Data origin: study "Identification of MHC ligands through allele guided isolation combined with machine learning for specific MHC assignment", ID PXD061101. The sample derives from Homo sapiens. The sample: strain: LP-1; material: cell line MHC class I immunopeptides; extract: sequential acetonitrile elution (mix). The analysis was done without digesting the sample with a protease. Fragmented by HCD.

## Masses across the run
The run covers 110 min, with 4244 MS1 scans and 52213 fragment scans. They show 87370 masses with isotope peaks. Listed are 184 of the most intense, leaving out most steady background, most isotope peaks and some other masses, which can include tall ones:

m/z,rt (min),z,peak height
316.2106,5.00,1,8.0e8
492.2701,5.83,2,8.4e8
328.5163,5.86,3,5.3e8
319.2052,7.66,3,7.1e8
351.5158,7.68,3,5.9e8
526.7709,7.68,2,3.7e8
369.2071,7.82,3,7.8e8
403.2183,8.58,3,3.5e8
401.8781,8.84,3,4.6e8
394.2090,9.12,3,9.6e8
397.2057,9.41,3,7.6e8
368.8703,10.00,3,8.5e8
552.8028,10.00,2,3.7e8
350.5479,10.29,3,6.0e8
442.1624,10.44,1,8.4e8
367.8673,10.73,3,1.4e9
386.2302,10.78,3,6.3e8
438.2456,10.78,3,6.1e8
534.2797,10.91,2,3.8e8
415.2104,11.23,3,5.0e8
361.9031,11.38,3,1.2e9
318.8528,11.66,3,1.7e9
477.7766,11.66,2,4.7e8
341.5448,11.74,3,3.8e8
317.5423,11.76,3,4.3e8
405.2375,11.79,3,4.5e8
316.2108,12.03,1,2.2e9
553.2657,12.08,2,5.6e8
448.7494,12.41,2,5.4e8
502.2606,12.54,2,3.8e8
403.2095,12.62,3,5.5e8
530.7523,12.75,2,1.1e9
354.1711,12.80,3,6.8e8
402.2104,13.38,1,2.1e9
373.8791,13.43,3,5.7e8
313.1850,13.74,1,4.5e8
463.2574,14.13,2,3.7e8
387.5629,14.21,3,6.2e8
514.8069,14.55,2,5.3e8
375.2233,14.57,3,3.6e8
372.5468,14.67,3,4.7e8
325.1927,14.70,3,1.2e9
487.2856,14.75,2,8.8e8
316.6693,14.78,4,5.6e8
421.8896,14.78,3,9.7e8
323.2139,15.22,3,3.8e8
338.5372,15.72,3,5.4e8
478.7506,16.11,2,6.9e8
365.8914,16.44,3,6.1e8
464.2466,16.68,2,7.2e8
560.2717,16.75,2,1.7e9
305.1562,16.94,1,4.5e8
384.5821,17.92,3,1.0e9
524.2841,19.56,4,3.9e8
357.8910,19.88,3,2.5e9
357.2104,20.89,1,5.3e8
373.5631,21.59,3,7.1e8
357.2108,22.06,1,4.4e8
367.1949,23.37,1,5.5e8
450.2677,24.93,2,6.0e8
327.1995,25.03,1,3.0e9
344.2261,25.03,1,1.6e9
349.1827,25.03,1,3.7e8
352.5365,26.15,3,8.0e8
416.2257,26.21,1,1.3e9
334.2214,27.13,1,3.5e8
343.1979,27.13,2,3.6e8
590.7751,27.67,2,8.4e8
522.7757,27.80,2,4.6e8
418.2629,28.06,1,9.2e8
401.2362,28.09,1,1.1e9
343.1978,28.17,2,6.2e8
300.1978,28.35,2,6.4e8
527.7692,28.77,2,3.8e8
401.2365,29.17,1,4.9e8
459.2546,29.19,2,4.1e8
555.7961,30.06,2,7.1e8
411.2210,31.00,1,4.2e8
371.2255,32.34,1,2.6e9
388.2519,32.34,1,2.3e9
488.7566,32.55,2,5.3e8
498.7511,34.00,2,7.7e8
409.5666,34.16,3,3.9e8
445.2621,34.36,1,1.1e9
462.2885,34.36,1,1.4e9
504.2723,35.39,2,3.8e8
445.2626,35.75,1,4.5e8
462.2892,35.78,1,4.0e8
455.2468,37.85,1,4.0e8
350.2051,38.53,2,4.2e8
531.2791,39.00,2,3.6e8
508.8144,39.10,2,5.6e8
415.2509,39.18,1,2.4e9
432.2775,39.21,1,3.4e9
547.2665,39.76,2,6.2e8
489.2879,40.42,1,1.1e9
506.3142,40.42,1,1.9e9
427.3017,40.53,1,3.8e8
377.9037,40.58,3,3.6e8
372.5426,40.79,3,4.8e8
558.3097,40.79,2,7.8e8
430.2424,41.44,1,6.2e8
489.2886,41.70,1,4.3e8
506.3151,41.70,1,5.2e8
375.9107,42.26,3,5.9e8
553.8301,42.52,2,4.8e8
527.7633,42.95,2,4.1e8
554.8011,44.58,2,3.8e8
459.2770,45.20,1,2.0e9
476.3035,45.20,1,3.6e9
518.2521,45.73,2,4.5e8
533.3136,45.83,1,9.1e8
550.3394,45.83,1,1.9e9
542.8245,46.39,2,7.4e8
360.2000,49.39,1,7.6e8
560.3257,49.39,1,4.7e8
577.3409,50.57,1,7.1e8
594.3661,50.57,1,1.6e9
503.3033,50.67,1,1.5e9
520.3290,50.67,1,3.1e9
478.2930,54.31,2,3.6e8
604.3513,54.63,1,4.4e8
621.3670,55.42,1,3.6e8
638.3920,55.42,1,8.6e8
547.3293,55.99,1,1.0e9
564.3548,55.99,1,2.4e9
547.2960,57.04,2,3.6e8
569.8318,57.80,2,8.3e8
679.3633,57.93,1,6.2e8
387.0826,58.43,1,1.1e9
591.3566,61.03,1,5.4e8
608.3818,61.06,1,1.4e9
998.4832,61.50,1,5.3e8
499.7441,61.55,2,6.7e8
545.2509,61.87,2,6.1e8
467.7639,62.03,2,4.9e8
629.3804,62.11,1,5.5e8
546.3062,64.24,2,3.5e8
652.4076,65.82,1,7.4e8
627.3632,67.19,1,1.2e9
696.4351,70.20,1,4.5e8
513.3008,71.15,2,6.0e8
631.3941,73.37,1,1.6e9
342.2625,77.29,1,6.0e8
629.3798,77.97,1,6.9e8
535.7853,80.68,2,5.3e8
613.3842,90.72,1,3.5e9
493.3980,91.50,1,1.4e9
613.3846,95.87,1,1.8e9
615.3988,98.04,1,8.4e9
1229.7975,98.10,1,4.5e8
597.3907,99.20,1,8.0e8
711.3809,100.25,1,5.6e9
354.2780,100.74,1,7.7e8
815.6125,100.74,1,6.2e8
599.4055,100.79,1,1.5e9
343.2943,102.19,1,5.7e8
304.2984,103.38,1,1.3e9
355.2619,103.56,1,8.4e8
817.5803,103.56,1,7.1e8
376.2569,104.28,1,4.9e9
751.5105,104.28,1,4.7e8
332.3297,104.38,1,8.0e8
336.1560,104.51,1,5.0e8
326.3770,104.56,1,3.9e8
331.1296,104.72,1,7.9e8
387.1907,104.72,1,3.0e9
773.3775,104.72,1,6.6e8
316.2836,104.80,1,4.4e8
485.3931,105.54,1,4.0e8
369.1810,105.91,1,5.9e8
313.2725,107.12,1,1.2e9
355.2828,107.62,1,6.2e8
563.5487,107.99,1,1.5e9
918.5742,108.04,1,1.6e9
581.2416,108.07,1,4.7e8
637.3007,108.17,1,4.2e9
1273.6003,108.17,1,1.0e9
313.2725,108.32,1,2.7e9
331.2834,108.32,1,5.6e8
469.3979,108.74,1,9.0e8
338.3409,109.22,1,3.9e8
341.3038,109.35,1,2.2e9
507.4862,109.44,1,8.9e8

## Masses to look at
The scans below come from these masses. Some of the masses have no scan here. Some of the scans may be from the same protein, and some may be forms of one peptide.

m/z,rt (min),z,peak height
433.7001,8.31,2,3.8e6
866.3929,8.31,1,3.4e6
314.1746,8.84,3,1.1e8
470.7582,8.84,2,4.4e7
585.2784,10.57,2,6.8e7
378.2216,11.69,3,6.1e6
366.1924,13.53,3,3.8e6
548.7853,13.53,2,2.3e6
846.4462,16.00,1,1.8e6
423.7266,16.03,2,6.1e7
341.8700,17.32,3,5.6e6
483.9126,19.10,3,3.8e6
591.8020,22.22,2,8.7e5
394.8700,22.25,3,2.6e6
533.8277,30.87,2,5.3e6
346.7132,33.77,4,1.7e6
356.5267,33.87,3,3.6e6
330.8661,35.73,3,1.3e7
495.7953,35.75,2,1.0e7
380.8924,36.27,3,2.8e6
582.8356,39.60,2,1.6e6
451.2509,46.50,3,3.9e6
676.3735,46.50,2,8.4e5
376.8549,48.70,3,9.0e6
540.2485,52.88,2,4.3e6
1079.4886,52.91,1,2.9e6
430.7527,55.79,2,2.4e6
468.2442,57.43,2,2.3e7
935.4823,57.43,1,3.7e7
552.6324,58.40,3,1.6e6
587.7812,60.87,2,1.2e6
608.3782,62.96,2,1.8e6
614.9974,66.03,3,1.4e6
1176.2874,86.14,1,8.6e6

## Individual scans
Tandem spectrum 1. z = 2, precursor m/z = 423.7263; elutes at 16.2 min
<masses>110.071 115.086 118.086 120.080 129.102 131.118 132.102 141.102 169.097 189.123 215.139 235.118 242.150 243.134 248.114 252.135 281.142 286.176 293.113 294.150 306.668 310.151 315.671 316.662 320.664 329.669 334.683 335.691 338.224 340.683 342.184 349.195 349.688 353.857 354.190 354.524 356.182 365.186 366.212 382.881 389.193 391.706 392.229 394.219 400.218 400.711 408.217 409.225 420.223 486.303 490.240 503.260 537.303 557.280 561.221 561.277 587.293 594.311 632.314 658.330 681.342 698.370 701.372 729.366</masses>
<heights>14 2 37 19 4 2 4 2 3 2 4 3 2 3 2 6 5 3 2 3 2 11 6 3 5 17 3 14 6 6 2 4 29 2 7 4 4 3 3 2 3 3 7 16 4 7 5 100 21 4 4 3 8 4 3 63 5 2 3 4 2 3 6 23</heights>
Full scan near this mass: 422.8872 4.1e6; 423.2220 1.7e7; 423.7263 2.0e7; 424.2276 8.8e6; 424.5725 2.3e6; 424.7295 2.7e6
Ion assignments: 561.277: b6, 118.086: y1, 729.366: b8, 420.223: int(PPGPA), 329.669: b7(2+), 110.071: H immonium, 310.151: b3, 537.303: y6, 252.135: int(PPG), 701.372: a8, 320.664: b7-18(2+), 281.142: b6(2+), 356.182: b8-18(2+), 658.330: b7, 389.193: b4-18, 286.176: y3, 365.186: b8(2+), 189.123: y2
Rank 1: ATHPPGPAV
ID confidence: 98%
Not ruled out: -

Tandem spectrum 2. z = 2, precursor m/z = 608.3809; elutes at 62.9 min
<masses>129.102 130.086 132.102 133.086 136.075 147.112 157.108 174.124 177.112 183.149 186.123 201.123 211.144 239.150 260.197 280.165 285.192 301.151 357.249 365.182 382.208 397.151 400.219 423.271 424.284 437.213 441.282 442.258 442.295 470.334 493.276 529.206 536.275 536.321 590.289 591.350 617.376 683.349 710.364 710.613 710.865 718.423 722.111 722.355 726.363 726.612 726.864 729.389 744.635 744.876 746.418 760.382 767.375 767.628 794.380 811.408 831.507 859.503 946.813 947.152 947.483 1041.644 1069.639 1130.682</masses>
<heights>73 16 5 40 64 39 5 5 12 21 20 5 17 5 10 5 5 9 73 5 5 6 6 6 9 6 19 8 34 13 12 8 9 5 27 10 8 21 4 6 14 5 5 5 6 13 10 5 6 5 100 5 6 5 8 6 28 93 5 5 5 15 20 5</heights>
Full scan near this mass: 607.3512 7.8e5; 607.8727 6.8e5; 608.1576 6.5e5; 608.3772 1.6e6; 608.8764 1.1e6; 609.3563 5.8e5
Ion assignments: 746.418: b6, 859.503: b7, 129.102: y1-18, 357.249: y3, 136.075: Y immonium, 147.112: y1, 831.507: a7, 183.149: int(IP-28), 1069.639: b9, 211.144: int(IP), 130.086: y1-17, 1041.644: a9, 470.334: y4, 260.197: y2, 617.376: b5, 718.423: a6, 729.389: b6-17
Rank 1: RYIALEIPLK
ID confidence: 90%
Not ruled out: -

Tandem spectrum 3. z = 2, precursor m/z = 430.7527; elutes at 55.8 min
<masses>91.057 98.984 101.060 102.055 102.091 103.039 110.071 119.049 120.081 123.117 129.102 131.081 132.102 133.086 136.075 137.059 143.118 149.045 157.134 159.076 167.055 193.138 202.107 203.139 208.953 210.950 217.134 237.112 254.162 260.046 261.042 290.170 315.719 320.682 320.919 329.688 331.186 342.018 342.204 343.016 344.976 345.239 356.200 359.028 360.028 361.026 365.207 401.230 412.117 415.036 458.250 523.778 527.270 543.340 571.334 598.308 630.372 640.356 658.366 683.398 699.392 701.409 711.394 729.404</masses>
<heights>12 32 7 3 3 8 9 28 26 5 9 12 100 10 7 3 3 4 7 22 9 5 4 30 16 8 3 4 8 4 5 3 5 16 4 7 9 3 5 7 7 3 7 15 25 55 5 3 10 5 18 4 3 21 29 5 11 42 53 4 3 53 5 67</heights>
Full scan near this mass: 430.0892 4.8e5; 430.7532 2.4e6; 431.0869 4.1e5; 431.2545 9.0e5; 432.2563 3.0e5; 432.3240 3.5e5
Ion assignments: 132.102: y1, 729.404: b7, 658.366: b6, 701.409: a7, 640.356: b6-18, 203.139: y2, 571.334: b5, 120.081: F immonium, 159.076: int(SA), 543.340: a5, 458.250: b4, 320.682: b6-18(2+), 131.081: int(SA-28), 630.372: a6, 254.162: b2, 329.688: b6(2+), 356.200: b7-18(2+), 365.207: b7(2+), 711.394: b7-18, 401.230: b3, 290.170: y3
Rank 1: RPFGISAL
ID confidence: 99%
Not ruled out: -

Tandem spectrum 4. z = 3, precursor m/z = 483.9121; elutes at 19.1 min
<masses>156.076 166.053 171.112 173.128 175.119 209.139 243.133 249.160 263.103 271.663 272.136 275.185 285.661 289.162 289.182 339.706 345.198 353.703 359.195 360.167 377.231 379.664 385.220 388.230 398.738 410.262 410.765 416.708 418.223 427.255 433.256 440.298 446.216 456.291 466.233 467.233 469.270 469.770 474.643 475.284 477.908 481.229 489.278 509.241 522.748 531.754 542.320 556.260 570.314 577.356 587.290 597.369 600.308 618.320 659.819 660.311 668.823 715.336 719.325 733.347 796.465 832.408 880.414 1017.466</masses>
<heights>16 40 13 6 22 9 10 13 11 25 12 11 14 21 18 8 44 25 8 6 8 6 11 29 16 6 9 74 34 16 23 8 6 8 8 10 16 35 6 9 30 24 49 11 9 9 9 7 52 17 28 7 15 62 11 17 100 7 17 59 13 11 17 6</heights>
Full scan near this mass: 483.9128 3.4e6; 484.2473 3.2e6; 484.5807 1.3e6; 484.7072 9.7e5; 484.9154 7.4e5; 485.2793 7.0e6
Ion assignments: 668.823: y10(2+), 416.708: b6(2+), 618.320: y5, 733.347: y6, 570.314: b4, 489.278: y4, 477.908: precursor-18(3+), 388.230: y3, 587.290: y9(2+), 481.229: b7(2+), 433.256: b3, 175.119: y1, 289.162: y2, 880.414: y7, 660.311: y10-17(2+), 600.308: y5-18, 285.661: b4(2+), 249.160: a2, 272.136: y2-17, 832.408: b6, 659.819: y10-18(2+), 263.103: int(FD), 509.241: y8(2+), 542.320: a4, 531.754: b8(2+), 522.748: b8-18(2+), 359.195: b5(2+), 715.336: y6-18, 556.260: int(RHFD), 446.216: y10(3+), 1017.466: y8
Rank 1: LYRHFDETVNR
ID confidence: 99%
Not ruled out: -

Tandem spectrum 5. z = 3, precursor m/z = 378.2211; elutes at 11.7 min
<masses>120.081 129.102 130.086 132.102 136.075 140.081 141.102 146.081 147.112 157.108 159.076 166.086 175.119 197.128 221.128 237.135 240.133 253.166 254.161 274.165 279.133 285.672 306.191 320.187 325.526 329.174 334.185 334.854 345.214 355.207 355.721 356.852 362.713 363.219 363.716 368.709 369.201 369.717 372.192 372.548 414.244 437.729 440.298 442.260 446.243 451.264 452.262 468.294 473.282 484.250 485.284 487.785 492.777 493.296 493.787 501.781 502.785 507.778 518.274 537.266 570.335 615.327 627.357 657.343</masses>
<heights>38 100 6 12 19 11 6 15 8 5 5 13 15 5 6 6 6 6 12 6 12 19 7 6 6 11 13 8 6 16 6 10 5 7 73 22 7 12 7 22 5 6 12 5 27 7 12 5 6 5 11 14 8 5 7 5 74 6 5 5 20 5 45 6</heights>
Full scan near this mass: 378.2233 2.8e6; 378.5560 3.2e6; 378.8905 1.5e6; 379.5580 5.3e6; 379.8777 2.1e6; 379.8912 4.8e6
Ion assignments: 120.081: F immonium, 372.548: precursor-17(3+), 355.207: b3, 166.086: y1, 254.161: b2, 440.298: a4, 451.264: b4-17, 355.721: b6(2+), 237.135: b2-17, 468.294: b4, 537.266: y4
Rank 1: RPTIKNEKF
ID confidence: 90%
Not ruled out: -

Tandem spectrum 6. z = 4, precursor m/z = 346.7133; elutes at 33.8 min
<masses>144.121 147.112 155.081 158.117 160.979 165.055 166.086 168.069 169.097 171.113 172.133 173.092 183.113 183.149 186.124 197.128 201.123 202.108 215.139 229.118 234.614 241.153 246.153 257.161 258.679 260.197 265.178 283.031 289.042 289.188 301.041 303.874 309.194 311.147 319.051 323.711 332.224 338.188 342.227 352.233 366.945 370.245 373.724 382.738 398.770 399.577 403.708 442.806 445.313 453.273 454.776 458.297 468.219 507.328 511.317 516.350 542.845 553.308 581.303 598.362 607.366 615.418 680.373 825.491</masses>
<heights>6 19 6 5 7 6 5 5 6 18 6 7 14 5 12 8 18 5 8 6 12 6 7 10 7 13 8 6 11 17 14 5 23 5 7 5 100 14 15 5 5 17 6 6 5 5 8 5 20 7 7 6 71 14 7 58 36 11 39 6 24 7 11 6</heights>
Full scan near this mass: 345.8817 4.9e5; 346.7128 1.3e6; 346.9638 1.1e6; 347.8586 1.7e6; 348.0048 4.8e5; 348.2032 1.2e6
Ion assignments: 516.350: y5, 542.845: y10(2+), 607.366: y11(2+), 445.313: y4, 147.112: y1, 171.113: b2, 370.245: int(AGKL), 507.328: y9(2+), 260.197: y2, 257.161: int(AGK), 258.679: y5(2+), 615.418: y6, 598.362: y11-18(2+), 442.806: y8(2+)
Rank 1: AVEAERLVAGKLK
ID confidence: 99%
Not ruled out: -

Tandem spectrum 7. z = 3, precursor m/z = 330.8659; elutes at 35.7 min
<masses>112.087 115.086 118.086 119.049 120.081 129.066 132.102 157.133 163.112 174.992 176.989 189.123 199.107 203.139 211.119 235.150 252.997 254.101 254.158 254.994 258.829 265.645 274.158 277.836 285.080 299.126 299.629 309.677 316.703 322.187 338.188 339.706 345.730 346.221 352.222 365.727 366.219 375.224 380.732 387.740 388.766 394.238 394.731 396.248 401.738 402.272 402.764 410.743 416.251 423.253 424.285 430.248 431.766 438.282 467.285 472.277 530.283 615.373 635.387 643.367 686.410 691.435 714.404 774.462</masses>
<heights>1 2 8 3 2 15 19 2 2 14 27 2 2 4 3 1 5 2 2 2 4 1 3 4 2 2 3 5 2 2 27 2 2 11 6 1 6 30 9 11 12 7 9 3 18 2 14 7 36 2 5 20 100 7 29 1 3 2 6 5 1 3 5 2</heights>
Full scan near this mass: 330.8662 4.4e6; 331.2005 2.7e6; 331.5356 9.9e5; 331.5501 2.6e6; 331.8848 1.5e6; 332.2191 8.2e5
Ion assignments: 431.766: y7(2+), 467.285: y8(2+), 338.188: b6(2+), 430.248: b8(2+), 132.102: y1, 129.066: b2, 394.731: b7(2+), 635.387: y5, 203.139: y2, 396.248: y6(2+), 423.253: y7-17(2+), 774.462: y6-17, 112.087: R-17 immonium
Rank 1: GAARYRLAL
ID confidence: 99%
Not ruled out: -

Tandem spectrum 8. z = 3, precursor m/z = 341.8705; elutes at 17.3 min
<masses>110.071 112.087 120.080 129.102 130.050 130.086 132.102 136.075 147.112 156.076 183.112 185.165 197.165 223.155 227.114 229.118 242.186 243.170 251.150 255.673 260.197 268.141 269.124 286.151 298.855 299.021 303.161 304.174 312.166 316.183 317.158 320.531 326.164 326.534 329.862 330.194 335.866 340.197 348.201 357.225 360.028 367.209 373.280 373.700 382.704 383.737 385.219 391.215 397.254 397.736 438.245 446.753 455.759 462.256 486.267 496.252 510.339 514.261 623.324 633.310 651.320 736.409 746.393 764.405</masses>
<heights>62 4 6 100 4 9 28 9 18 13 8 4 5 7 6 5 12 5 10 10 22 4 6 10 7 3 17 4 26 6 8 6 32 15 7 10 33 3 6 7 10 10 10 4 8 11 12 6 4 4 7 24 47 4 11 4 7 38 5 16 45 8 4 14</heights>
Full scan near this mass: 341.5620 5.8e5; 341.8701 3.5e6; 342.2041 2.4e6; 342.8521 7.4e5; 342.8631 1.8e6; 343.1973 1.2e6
Ion assignments: 110.071: H immonium, 651.320: b5, 514.261: b4, 335.866: precursor-18(3+), 326.164: b5(2+), 132.102: y1, 446.753: b7(2+), 260.197: y2, 633.310: b5-18, 764.405: b6, 385.219: b3, 242.186: y2-18, 486.267: a4, 255.673: y4(2+), 286.151: b2, 251.150: int(HI), 373.280: y3, 367.209: b3-18, 736.409: a6, 382.704: b6(2+), 317.158: b5-18(2+), 357.225: a3, 510.339: y4, 223.155: int(HI-28), 298.855: y7(3+), 269.124: b2-17, 243.170: y2-17, 229.118: int(VE), 623.324: a5, 268.141: b2-18, 373.700: b6-18(2+), 496.252: b4-18, 112.087: R-17 immonium, 746.393: b6-18
Rank 1: ERVEHIKL
ID confidence: 95%
Not ruled out: -

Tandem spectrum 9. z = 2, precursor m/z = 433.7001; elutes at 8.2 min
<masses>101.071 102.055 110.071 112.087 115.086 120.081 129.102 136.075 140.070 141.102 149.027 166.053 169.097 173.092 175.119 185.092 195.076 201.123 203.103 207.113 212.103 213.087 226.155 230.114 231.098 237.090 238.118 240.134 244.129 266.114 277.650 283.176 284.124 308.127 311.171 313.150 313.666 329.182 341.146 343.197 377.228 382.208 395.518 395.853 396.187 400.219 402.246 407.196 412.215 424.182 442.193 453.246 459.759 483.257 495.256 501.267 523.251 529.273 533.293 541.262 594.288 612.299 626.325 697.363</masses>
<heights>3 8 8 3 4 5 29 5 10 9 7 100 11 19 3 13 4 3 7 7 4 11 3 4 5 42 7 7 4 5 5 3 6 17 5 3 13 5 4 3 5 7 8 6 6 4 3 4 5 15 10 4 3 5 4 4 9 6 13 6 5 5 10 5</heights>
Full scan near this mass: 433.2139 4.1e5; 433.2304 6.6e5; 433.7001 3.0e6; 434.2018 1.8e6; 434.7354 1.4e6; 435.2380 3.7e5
Ion assignments: 166.053: y1, 237.090: y2, 173.092: y2-64, 308.127: y3, 213.087: b2-18, 442.193: b5-18, 102.055: a1, 203.103: a2, 284.124: b3-18, 541.262: b6-18, 612.299: b7-18, 329.182: int(AGTV), 231.098: b2, 501.267: y6-64, 212.103: int(TAG-18), 230.114: int(TAG), 341.146: b4-18, 244.129: y3-64, 407.196: y4, 343.197: y4-64
Rank 1: ETAGTVAAM(+15.99)
ID confidence: 99%
Not ruled out: -

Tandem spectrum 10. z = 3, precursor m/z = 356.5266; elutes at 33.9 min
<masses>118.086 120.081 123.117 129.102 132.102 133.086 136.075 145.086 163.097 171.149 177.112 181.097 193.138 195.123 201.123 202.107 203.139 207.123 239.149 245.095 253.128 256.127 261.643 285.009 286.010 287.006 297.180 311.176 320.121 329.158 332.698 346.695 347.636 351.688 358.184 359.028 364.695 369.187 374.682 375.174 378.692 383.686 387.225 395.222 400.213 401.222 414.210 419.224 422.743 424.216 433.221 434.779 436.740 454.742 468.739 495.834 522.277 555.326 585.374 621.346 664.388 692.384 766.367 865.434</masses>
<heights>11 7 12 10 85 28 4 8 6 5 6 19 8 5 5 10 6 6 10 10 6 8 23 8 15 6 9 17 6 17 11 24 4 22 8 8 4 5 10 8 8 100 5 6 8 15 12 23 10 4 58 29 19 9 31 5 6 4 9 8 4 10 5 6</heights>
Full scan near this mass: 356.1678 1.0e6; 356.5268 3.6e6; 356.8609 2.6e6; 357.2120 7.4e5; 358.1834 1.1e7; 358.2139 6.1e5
Ion assignments: 383.686: b6(2+), 132.102: y1, 433.221: b7(2+), 468.739: b8(2+), 181.097: b2-64, 245.095: b2, 374.682: b6-18(2+), 375.174: b6-17(2+), 522.277: int(HLRD), 865.434: b7, 203.139: y2, 766.367: b6, 555.326: y5-18, 424.216: b7-18(2+)
Rank 1: M(+15.99)PHLRDVAL
ID confidence: 95%
Not ruled out: -

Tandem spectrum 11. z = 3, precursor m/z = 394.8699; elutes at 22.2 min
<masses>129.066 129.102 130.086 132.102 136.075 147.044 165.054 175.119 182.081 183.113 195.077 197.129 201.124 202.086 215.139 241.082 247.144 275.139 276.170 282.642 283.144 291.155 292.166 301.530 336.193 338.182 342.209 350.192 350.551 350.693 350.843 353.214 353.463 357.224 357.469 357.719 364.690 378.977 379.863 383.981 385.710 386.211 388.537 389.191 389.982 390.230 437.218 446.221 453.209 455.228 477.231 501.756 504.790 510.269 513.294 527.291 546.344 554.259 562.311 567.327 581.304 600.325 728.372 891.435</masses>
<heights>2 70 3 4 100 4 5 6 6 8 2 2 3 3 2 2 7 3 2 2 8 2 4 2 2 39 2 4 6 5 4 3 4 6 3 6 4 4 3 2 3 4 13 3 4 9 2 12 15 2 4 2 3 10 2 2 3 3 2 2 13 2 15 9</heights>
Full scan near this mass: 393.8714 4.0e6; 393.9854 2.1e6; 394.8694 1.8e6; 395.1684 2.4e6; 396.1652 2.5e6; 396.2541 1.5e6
Ion assignments: 136.075: Y immonium, 338.182: y2, 453.209: y3, 728.372: y5, 581.304: y4, 446.221: y6(2+), 510.269: y7(2+), 891.435: y6, 175.119: y1, 364.690: y5(2+), 292.166: b2, 554.259: int(YFKD), 275.139: b2-17, 389.191: precursor-17(3+), 501.756: y7-17(2+), 276.170: int(FK), 455.228: b3, 291.155: y4(2+), 282.642: y4-17(2+), 567.327: int(KYFK), 437.218: b3-18
Rank 1: YKYFKDYR
ID confidence: 99%
Not ruled out: -

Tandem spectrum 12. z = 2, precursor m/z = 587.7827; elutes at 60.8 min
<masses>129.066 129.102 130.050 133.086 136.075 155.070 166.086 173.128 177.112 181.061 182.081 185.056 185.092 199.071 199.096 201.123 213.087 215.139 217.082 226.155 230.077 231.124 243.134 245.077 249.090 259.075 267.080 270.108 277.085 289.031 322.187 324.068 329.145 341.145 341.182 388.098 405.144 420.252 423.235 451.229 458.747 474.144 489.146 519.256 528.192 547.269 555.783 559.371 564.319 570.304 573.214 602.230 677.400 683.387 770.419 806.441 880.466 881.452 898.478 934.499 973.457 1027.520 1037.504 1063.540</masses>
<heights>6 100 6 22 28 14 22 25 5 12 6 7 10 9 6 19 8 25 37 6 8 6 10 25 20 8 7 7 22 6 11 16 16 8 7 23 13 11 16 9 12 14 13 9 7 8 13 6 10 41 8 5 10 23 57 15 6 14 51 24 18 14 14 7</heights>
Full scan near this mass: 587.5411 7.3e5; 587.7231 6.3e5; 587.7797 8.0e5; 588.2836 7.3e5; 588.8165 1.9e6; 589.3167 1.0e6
Ion assignments: 770.419: y6, 898.478: y7, 570.304: y4, 683.387: y5, 166.086: y1, 277.085: b2, 249.090: a2, 423.235: y3, 881.452: y7-17, 1027.520: y8, 405.144: b3, 555.783: precursor-64(2+), 322.187: y2, 341.145: b3-64, 259.075: b2-18, 213.087: b2-64, 880.466: y7-18
Rank 1: M(+15.99)EQSLFTRF
ID confidence: 99%
Not ruled out: -

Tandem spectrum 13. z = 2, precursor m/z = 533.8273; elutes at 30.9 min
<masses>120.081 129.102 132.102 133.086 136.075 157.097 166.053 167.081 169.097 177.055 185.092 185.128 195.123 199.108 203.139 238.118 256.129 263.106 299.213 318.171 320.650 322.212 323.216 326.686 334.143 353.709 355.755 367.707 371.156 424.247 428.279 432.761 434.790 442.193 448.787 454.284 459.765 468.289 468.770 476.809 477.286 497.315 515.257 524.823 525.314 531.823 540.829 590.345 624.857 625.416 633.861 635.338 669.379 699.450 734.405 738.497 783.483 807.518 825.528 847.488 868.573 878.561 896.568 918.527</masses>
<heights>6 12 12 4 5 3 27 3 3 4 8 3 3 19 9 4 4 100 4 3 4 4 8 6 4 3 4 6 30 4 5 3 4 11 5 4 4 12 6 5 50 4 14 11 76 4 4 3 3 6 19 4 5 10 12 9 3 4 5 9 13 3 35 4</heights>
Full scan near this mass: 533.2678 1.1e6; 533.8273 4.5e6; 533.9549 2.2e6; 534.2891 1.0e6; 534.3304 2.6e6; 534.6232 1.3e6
Ion assignments: none made
Rank 1: none found

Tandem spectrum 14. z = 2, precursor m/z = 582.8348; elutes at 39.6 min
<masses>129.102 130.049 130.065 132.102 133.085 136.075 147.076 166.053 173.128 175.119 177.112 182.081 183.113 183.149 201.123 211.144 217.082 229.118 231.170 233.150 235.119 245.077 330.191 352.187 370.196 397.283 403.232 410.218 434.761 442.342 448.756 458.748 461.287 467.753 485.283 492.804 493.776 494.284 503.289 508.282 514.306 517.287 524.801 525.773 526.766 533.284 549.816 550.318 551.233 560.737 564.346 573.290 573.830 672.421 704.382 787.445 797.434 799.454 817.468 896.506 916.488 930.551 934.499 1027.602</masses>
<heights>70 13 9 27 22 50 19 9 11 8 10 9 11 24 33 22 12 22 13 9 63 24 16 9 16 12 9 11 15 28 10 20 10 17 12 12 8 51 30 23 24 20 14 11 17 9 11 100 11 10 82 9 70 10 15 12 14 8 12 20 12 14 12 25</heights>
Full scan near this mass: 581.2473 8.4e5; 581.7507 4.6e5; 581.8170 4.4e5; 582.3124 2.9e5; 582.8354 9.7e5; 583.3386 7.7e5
Ion assignments: 573.830: precursor-18(2+), 235.119: b2, 132.102: y1, 1027.602: y9, 514.306: y9(2+), 508.282: b9-18(2+), 458.748: b8-18(2+), 517.287: b9(2+), 467.753: b8(2+), 330.191: b3-18, 704.382: y6, 930.551: y8, 231.170: y2, 934.499: b8, 817.468: y7, 787.445: b7-18, 916.488: b8-18, 672.421: b6-18, 461.287: b4, 403.232: b7(2+), 799.454: y7-18
Rank 1: HPLITKDEVL
ID confidence: 99%
Not ruled out: -

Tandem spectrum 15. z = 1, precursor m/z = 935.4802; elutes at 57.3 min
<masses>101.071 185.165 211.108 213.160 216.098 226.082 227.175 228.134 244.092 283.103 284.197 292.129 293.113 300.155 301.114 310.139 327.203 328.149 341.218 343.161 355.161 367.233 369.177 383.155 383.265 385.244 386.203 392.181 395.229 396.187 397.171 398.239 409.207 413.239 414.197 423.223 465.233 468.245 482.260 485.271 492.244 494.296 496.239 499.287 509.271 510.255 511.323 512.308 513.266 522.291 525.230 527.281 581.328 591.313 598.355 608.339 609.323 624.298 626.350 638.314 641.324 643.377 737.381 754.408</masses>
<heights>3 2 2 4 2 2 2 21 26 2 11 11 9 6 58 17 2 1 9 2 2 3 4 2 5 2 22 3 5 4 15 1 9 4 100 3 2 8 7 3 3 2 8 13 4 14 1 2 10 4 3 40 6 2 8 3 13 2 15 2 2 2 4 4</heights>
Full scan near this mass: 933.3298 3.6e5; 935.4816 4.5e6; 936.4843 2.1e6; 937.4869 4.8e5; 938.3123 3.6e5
Ion assignments: 414.197: b4, 301.114: b3, 527.281: b5, 244.092: b2, 386.203: a4, 228.134: int(VQ), 310.139: y2, 397.171: b4-17, 626.350: b6, 510.255: b5-17, 499.287: a5, 609.323: b6-17, 292.129: y2-18, 284.197: int(GLI), 341.218: int(IVQ), 409.207: y3, 598.355: a6, 300.155: int(EGL), 383.265: int(GLIV), 213.160: int(IV), 509.271: b5-18, 413.239: int(EGLI), 522.291: y4, 754.408: b7, 737.381: b7-17, 396.187: b4-18, 101.071: Q immonium, 608.339: b6-18, 185.165: int(IV-28), 227.175: int(LI), 216.098: a2
Rank 1: NEGLIVQY
ID confidence: 99%
Not ruled out: -

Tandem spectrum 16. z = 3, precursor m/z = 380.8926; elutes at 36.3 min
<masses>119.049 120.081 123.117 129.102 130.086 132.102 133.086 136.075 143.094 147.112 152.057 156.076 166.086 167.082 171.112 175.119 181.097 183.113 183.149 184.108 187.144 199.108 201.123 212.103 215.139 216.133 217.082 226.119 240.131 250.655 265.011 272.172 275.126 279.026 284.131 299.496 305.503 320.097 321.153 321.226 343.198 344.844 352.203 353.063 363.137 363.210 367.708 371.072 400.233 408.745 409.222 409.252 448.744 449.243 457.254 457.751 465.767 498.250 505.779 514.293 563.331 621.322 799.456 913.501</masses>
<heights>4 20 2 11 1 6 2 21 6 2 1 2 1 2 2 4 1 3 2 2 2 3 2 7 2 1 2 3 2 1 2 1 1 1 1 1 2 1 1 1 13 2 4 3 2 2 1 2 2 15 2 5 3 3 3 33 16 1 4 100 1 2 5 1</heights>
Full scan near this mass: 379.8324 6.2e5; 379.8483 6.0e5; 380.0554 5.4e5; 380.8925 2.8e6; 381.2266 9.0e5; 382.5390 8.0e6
Ion assignments: 514.293: y8(2+), 120.081: F immonium, 465.767: y7(2+), 408.745: y6(2+), 343.198: y8(3+), 212.103: int(PN), 132.102: y1, 799.456: y6-17, 505.779: y8-17(2+), 457.254: y7-17(2+), 184.108: int(PN-28), 183.149: a2, 400.233: y6-17(2+), 363.210: b6(2+), 913.501: y7-17, 563.331: y4
Rank 1: IPNPRFQRL
ID confidence: 99%
Not ruled out: -

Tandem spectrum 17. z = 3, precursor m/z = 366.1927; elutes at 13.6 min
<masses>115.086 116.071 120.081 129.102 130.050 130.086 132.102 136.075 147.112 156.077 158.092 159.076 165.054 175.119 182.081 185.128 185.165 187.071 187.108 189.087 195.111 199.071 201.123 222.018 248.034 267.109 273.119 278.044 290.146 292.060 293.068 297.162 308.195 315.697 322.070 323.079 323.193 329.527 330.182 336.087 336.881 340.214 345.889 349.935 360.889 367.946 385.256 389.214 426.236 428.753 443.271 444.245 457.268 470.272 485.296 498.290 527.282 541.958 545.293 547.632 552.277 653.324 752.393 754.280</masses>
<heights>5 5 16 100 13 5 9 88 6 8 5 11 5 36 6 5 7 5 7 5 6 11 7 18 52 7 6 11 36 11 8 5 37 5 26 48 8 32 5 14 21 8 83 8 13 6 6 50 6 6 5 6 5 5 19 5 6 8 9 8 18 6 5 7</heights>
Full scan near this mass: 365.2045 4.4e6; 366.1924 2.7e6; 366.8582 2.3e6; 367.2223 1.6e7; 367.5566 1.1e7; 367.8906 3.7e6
Ion assignments: 136.075: Y immonium, 389.214: y3, 175.119: y1, 290.146: y2, 552.277: y4, 199.071: b2-18, 545.293: b5, 527.282: b5-18, 444.245: b4, 273.119: y2-17, 426.236: b4-18, 653.324: y5, 195.111: y3(2+), 189.087: a2, 752.393: y6, 158.092: y1-17
Rank 1: DTKVTYVDR
ID confidence: 99%
Not ruled out: -

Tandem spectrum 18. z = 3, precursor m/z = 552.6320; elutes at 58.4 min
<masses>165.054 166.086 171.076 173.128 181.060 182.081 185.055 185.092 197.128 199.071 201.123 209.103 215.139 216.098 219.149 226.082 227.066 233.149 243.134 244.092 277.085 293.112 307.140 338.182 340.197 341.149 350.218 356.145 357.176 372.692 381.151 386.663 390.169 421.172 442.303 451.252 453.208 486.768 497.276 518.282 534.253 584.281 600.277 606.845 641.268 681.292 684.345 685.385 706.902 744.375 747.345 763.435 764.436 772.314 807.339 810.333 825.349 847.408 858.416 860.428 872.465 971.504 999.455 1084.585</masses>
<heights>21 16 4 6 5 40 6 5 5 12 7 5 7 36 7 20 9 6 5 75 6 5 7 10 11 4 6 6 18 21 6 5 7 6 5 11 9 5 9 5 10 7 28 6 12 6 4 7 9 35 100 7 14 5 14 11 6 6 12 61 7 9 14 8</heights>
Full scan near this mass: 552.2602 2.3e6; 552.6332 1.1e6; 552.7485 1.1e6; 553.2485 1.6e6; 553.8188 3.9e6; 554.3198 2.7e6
Ion assignments: 244.092: b2, 216.098: a2, 744.375: y6, 372.692: y6(2+), 226.082: b2-18, 858.416: y7, 227.066: b2-17, 706.902: y12(2+), 971.504: y8, 1084.585: y9, 685.385: b6, 606.845: y10(2+), 356.145: int(PEE), 442.303: int(SLKI), 518.282: y4
Rank 1: DQSLKILNPEEIEK
ID confidence: 98%
Not ruled out: -

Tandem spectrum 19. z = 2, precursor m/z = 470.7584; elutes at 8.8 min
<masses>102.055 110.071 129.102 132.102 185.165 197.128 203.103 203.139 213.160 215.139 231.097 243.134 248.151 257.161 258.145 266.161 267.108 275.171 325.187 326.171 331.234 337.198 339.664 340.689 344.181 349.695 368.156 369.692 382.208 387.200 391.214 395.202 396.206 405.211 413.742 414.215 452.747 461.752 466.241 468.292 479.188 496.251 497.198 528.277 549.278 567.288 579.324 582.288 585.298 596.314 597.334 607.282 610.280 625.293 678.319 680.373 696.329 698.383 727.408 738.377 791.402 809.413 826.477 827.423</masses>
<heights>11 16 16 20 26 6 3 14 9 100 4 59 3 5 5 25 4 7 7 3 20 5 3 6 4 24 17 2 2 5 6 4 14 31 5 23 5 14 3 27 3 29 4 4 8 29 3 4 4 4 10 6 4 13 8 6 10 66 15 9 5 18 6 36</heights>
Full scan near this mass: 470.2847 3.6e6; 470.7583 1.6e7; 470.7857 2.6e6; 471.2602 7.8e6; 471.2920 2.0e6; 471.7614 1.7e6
Ion assignments: 215.139: a2, 698.383: y6, 243.134: b2, 827.423: y7, 405.211: b7(2+), 496.251: int(TEHK), 468.292: y4, 266.161: int(HK), 349.695: y6(2+), 414.215: y7(2+), 331.234: y3, 132.102: y1, 809.413: b7, 368.156: int(TEH), 110.071: H immonium, 203.139: y2, 461.752: precursor-18(2+), 396.206: b7-18(2+), 102.055: E immonium, 597.334: y5, 738.377: b6, 680.373: y6-18, 340.689: y6-18(2+), 791.402: b7-18, 337.198: int(HKA), 497.198: int(ETEH), 267.108: int(EH), 344.181: b3, 231.097: int(ET), 395.202: int(EHK), 582.288: a5, 610.280: b5, 203.103: int(ET-28), 466.241: int(EHKA), 579.324: y5-18, 326.171: b3-18, 369.692: b6(2+)
Rank 1: LETEHKAL
ID confidence: 99%
Not ruled out: -

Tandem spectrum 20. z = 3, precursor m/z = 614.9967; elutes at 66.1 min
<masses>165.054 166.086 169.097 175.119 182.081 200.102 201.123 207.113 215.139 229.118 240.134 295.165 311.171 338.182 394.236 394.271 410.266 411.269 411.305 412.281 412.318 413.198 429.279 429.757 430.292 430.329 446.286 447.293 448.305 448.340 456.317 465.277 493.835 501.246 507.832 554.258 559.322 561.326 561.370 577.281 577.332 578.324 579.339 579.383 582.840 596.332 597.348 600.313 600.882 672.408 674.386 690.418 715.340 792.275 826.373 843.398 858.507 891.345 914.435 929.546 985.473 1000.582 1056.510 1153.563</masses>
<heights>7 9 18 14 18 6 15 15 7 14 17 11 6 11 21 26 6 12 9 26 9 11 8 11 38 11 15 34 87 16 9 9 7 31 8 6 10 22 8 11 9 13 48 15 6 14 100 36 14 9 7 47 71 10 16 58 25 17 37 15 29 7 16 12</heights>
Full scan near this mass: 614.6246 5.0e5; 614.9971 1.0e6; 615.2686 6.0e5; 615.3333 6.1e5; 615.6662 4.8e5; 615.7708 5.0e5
Ion assignments: 715.340: y5, 843.398: y6, 690.418: b6, 914.435: y7, 600.313: y4, 501.246: y3, 985.473: y8, 858.507: b8, 394.236: b7(2+), 169.097: int(PA), 240.134: int(PAA), 826.373: y6-17, 1056.510: y9, 929.546: b9, 207.113: a2, 175.119: y1, 1153.563: y10, 338.182: y2, 429.757: b8(2+), 413.198: y6-18(2+), 577.281: y10(2+), 559.322: b5-18, 465.277: b9(2+), 456.317: int(KTIL), 577.332: b5, 672.408: b6-18, 215.139: int(TI), 1000.582: b10, 311.171: int(PAAA), 200.102: int(AQ), 554.258: int(PAAAQD)
Rank 1: SFKTILPAAAQDVYYR
ID confidence: 99%
Not ruled out: -

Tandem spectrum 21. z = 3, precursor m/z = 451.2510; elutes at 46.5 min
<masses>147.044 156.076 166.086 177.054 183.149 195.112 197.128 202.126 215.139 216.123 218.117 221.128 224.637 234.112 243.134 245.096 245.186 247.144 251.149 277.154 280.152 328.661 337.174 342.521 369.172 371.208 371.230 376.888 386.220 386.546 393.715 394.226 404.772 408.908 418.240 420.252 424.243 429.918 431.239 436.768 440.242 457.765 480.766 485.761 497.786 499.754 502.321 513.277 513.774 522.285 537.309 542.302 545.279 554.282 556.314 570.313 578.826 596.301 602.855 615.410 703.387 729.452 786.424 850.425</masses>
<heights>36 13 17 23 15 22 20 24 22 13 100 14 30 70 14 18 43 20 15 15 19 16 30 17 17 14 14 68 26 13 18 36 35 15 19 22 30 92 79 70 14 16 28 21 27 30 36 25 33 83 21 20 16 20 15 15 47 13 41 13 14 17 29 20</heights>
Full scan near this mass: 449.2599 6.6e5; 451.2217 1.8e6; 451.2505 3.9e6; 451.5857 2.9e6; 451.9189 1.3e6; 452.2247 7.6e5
Ion assignments: 429.918: precursor-64(3+), 431.239: b4-64, 245.186: y2, 602.855: y10(2+), 502.321: y4, 786.424: b7-64, 497.786: y8(2+), 420.252: y7-18(2+), 554.282: b9(2+), 850.425: b7, 245.096: b2, 729.452: y6, 369.172: b6(2+), 545.279: b9-18(2+), 615.410: y5
Rank 1: M(+15.99)PIHQNLKELL
ID confidence: 99%
Not ruled out: -

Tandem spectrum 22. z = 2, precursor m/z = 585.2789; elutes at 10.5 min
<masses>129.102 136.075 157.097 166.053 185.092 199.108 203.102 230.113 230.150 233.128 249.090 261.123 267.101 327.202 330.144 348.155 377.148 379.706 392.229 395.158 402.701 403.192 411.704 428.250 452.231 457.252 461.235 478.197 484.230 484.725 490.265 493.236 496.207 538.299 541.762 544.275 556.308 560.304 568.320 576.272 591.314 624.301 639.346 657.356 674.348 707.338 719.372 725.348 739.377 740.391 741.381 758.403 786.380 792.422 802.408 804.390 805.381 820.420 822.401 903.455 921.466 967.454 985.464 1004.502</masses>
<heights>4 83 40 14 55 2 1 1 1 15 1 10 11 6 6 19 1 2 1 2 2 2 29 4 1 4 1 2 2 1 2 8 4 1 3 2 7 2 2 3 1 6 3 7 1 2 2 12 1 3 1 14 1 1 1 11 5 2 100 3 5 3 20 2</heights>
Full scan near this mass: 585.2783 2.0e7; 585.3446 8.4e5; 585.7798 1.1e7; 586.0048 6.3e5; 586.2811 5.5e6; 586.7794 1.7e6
Ion assignments: 822.401: y7, 136.075: Y immonium, 185.092: b2, 157.097: a2, 411.704: y7(2+), 985.464: y8, 348.155: b3, 233.128: int(PY-28), 758.403: y7-64, 166.053: y1, 725.348: y6, 267.101: y2, 804.390: y7-18, 261.123: int(PY), 493.236: y8(2+), 657.356: int(PTKTQT), 556.308: int(PTKTQ), 327.202: int(PTK), 624.301: y5, 330.144: b3-18, 921.466: y8-64, 805.381: y7-17, 496.207: y4, 428.250: int(PTKT), 903.455: b8, 541.762: y9(2+), 967.454: y8-18, 576.272: precursor-18(2+), 379.706: y7-64(2+), 1004.502: b9, 490.265: int(YPTK), 402.701: y7-18(2+), 707.338: y6-18, 484.230: y8-18(2+), 395.158: y3, 403.192: y7-17(2+), 560.304: y5-64, 199.108: int(PT), 478.197: y4-18, 203.102: y2-64, 249.090: y2-18, 230.150: int(TK), 377.148: y3-18, 230.113: int(TQ), 461.235: y8-64(2+), 452.231: b8(2+), 674.348: b6, 484.725: y8-17(2+)
Rank 1: SPYPTKTQTM(+15.99)
ID confidence: 99%
Not ruled out: -

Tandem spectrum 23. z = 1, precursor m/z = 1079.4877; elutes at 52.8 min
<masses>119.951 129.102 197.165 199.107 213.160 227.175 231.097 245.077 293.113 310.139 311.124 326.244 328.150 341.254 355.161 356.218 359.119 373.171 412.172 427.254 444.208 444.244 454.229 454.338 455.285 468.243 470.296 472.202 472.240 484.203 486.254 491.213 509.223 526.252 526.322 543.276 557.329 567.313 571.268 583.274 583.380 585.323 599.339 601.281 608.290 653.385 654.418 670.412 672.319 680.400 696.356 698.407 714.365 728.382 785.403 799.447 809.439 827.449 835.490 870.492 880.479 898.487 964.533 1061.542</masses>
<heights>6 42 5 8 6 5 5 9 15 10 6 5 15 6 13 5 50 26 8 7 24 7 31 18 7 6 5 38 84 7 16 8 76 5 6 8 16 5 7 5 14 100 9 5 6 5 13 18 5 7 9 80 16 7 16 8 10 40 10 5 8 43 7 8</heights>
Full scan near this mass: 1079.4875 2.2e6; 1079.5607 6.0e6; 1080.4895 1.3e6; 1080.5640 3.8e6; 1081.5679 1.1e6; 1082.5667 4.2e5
Ion assignments: 509.223: y4, 359.119: b3, 472.202: b4, 444.208: a4, 293.113: y2-18, 245.077: b2, 543.276: a5, 412.172: y3, 491.213: y4-18, 571.268: b5, 311.124: y2, 608.290: y5
Rank 1: DENIVPTEY
ID confidence: 99%
Not ruled out: -

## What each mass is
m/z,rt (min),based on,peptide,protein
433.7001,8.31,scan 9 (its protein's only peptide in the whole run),ETAGTVAAM(+15.99),TRUB1 (rests on one peptide)
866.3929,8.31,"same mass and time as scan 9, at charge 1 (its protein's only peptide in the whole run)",ETAGTVAAM(+15.99),TRUB1 (rests on one peptide)
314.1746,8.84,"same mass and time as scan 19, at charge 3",LETEHKAL,RPN1
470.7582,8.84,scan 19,LETEHKAL,RPN1
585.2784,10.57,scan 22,SPYPTKTQTM(+15.99),RPN1
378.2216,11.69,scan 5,RPTIKNEKF,LY75
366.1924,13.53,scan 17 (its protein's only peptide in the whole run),DTKVTYVDR,SYNM (rests on one peptide)
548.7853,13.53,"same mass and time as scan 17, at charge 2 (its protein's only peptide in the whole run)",DTKVTYVDR,SYNM (rests on one peptide)
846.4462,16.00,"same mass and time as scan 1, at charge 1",ATHPPGPAV,RRP1B
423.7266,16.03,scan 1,ATHPPGPAV,RRP1B
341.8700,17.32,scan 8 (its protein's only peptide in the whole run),ERVEHIKL,MCCC2 (rests on one peptide)
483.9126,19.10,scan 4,LYRHFDETVNR,RPN1
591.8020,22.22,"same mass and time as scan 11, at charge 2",YKYFKDYR,TIMM50
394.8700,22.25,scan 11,YKYFKDYR,TIMM50
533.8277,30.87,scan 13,unassigned,-
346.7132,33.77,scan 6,AVEAERLVAGKLK,RPN1
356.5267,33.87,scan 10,M(+15.99)PHLRDVAL,INSRR
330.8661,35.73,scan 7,GAARYRLAL,LY75
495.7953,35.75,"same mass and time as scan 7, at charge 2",GAARYRLAL,LY75
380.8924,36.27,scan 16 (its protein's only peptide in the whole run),IPNPRFQRL,XRCC5 (rests on one peptide)
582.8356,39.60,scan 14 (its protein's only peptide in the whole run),HPLITKDEVL,SCARB2 (rests on one peptide)
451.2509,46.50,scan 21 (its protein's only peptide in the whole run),M(+15.99)PIHQNLKELL,MTMR1 (rests on one peptide)
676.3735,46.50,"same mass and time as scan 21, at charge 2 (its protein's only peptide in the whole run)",M(+15.99)PIHQNLKELL,MTMR1 (rests on one peptide)
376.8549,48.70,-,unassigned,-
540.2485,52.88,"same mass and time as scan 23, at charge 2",DENIVPTEY,AQR
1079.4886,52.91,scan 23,DENIVPTEY,AQR
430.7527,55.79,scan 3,RPFGISAL,PSMA7 (or a close relative)
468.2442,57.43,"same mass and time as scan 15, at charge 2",NEGLIVQY,RELN
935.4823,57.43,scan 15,NEGLIVQY,RELN
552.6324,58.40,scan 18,DQSLKILNPEEIEK,PSMA7
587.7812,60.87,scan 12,M(+15.99)EQSLFTRF,AQR
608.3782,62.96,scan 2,RYIALEIPLK,RELN
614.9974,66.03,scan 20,SFKTILPAAAQDVYYR,RPN1
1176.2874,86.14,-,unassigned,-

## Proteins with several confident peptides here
- Scans 2 and 15: 2 peptides of Reelin (RELN, P78509). These scans cover residues 1528-1535 and 2274-2283 of its 3460 residues.
- Scans 3 and 18: 2 peptides of Proteasome subunit alpha type-7 (PSMA7, O14818). These scans cover residues 125-132 and 214-227 of its 248 residues. 1 of the peptides could also come from a close relative.
- Scans 4, 6, 19, 20 and 22: 5 peptides of Dolichyl-diphosphooligosaccharide--protein glycosyltransferase subunit 1 (RPN1, P04843). These scans cover residues 164-173, 279-294, 492-502, 519-526 and 566-578 of its 607 residues.
- Scans 5 and 7: 2 peptides of Lymphocyte antigen 75 (LY75, O60449). These scans cover residues 117-125 and 1340-1348 of its 1722 residues.
- Scans 12 and 23: 2 peptides of RNA helicase aquarius (AQR, O60306). These scans cover residues 435-443 and 1115-1123 of its 1485 residues.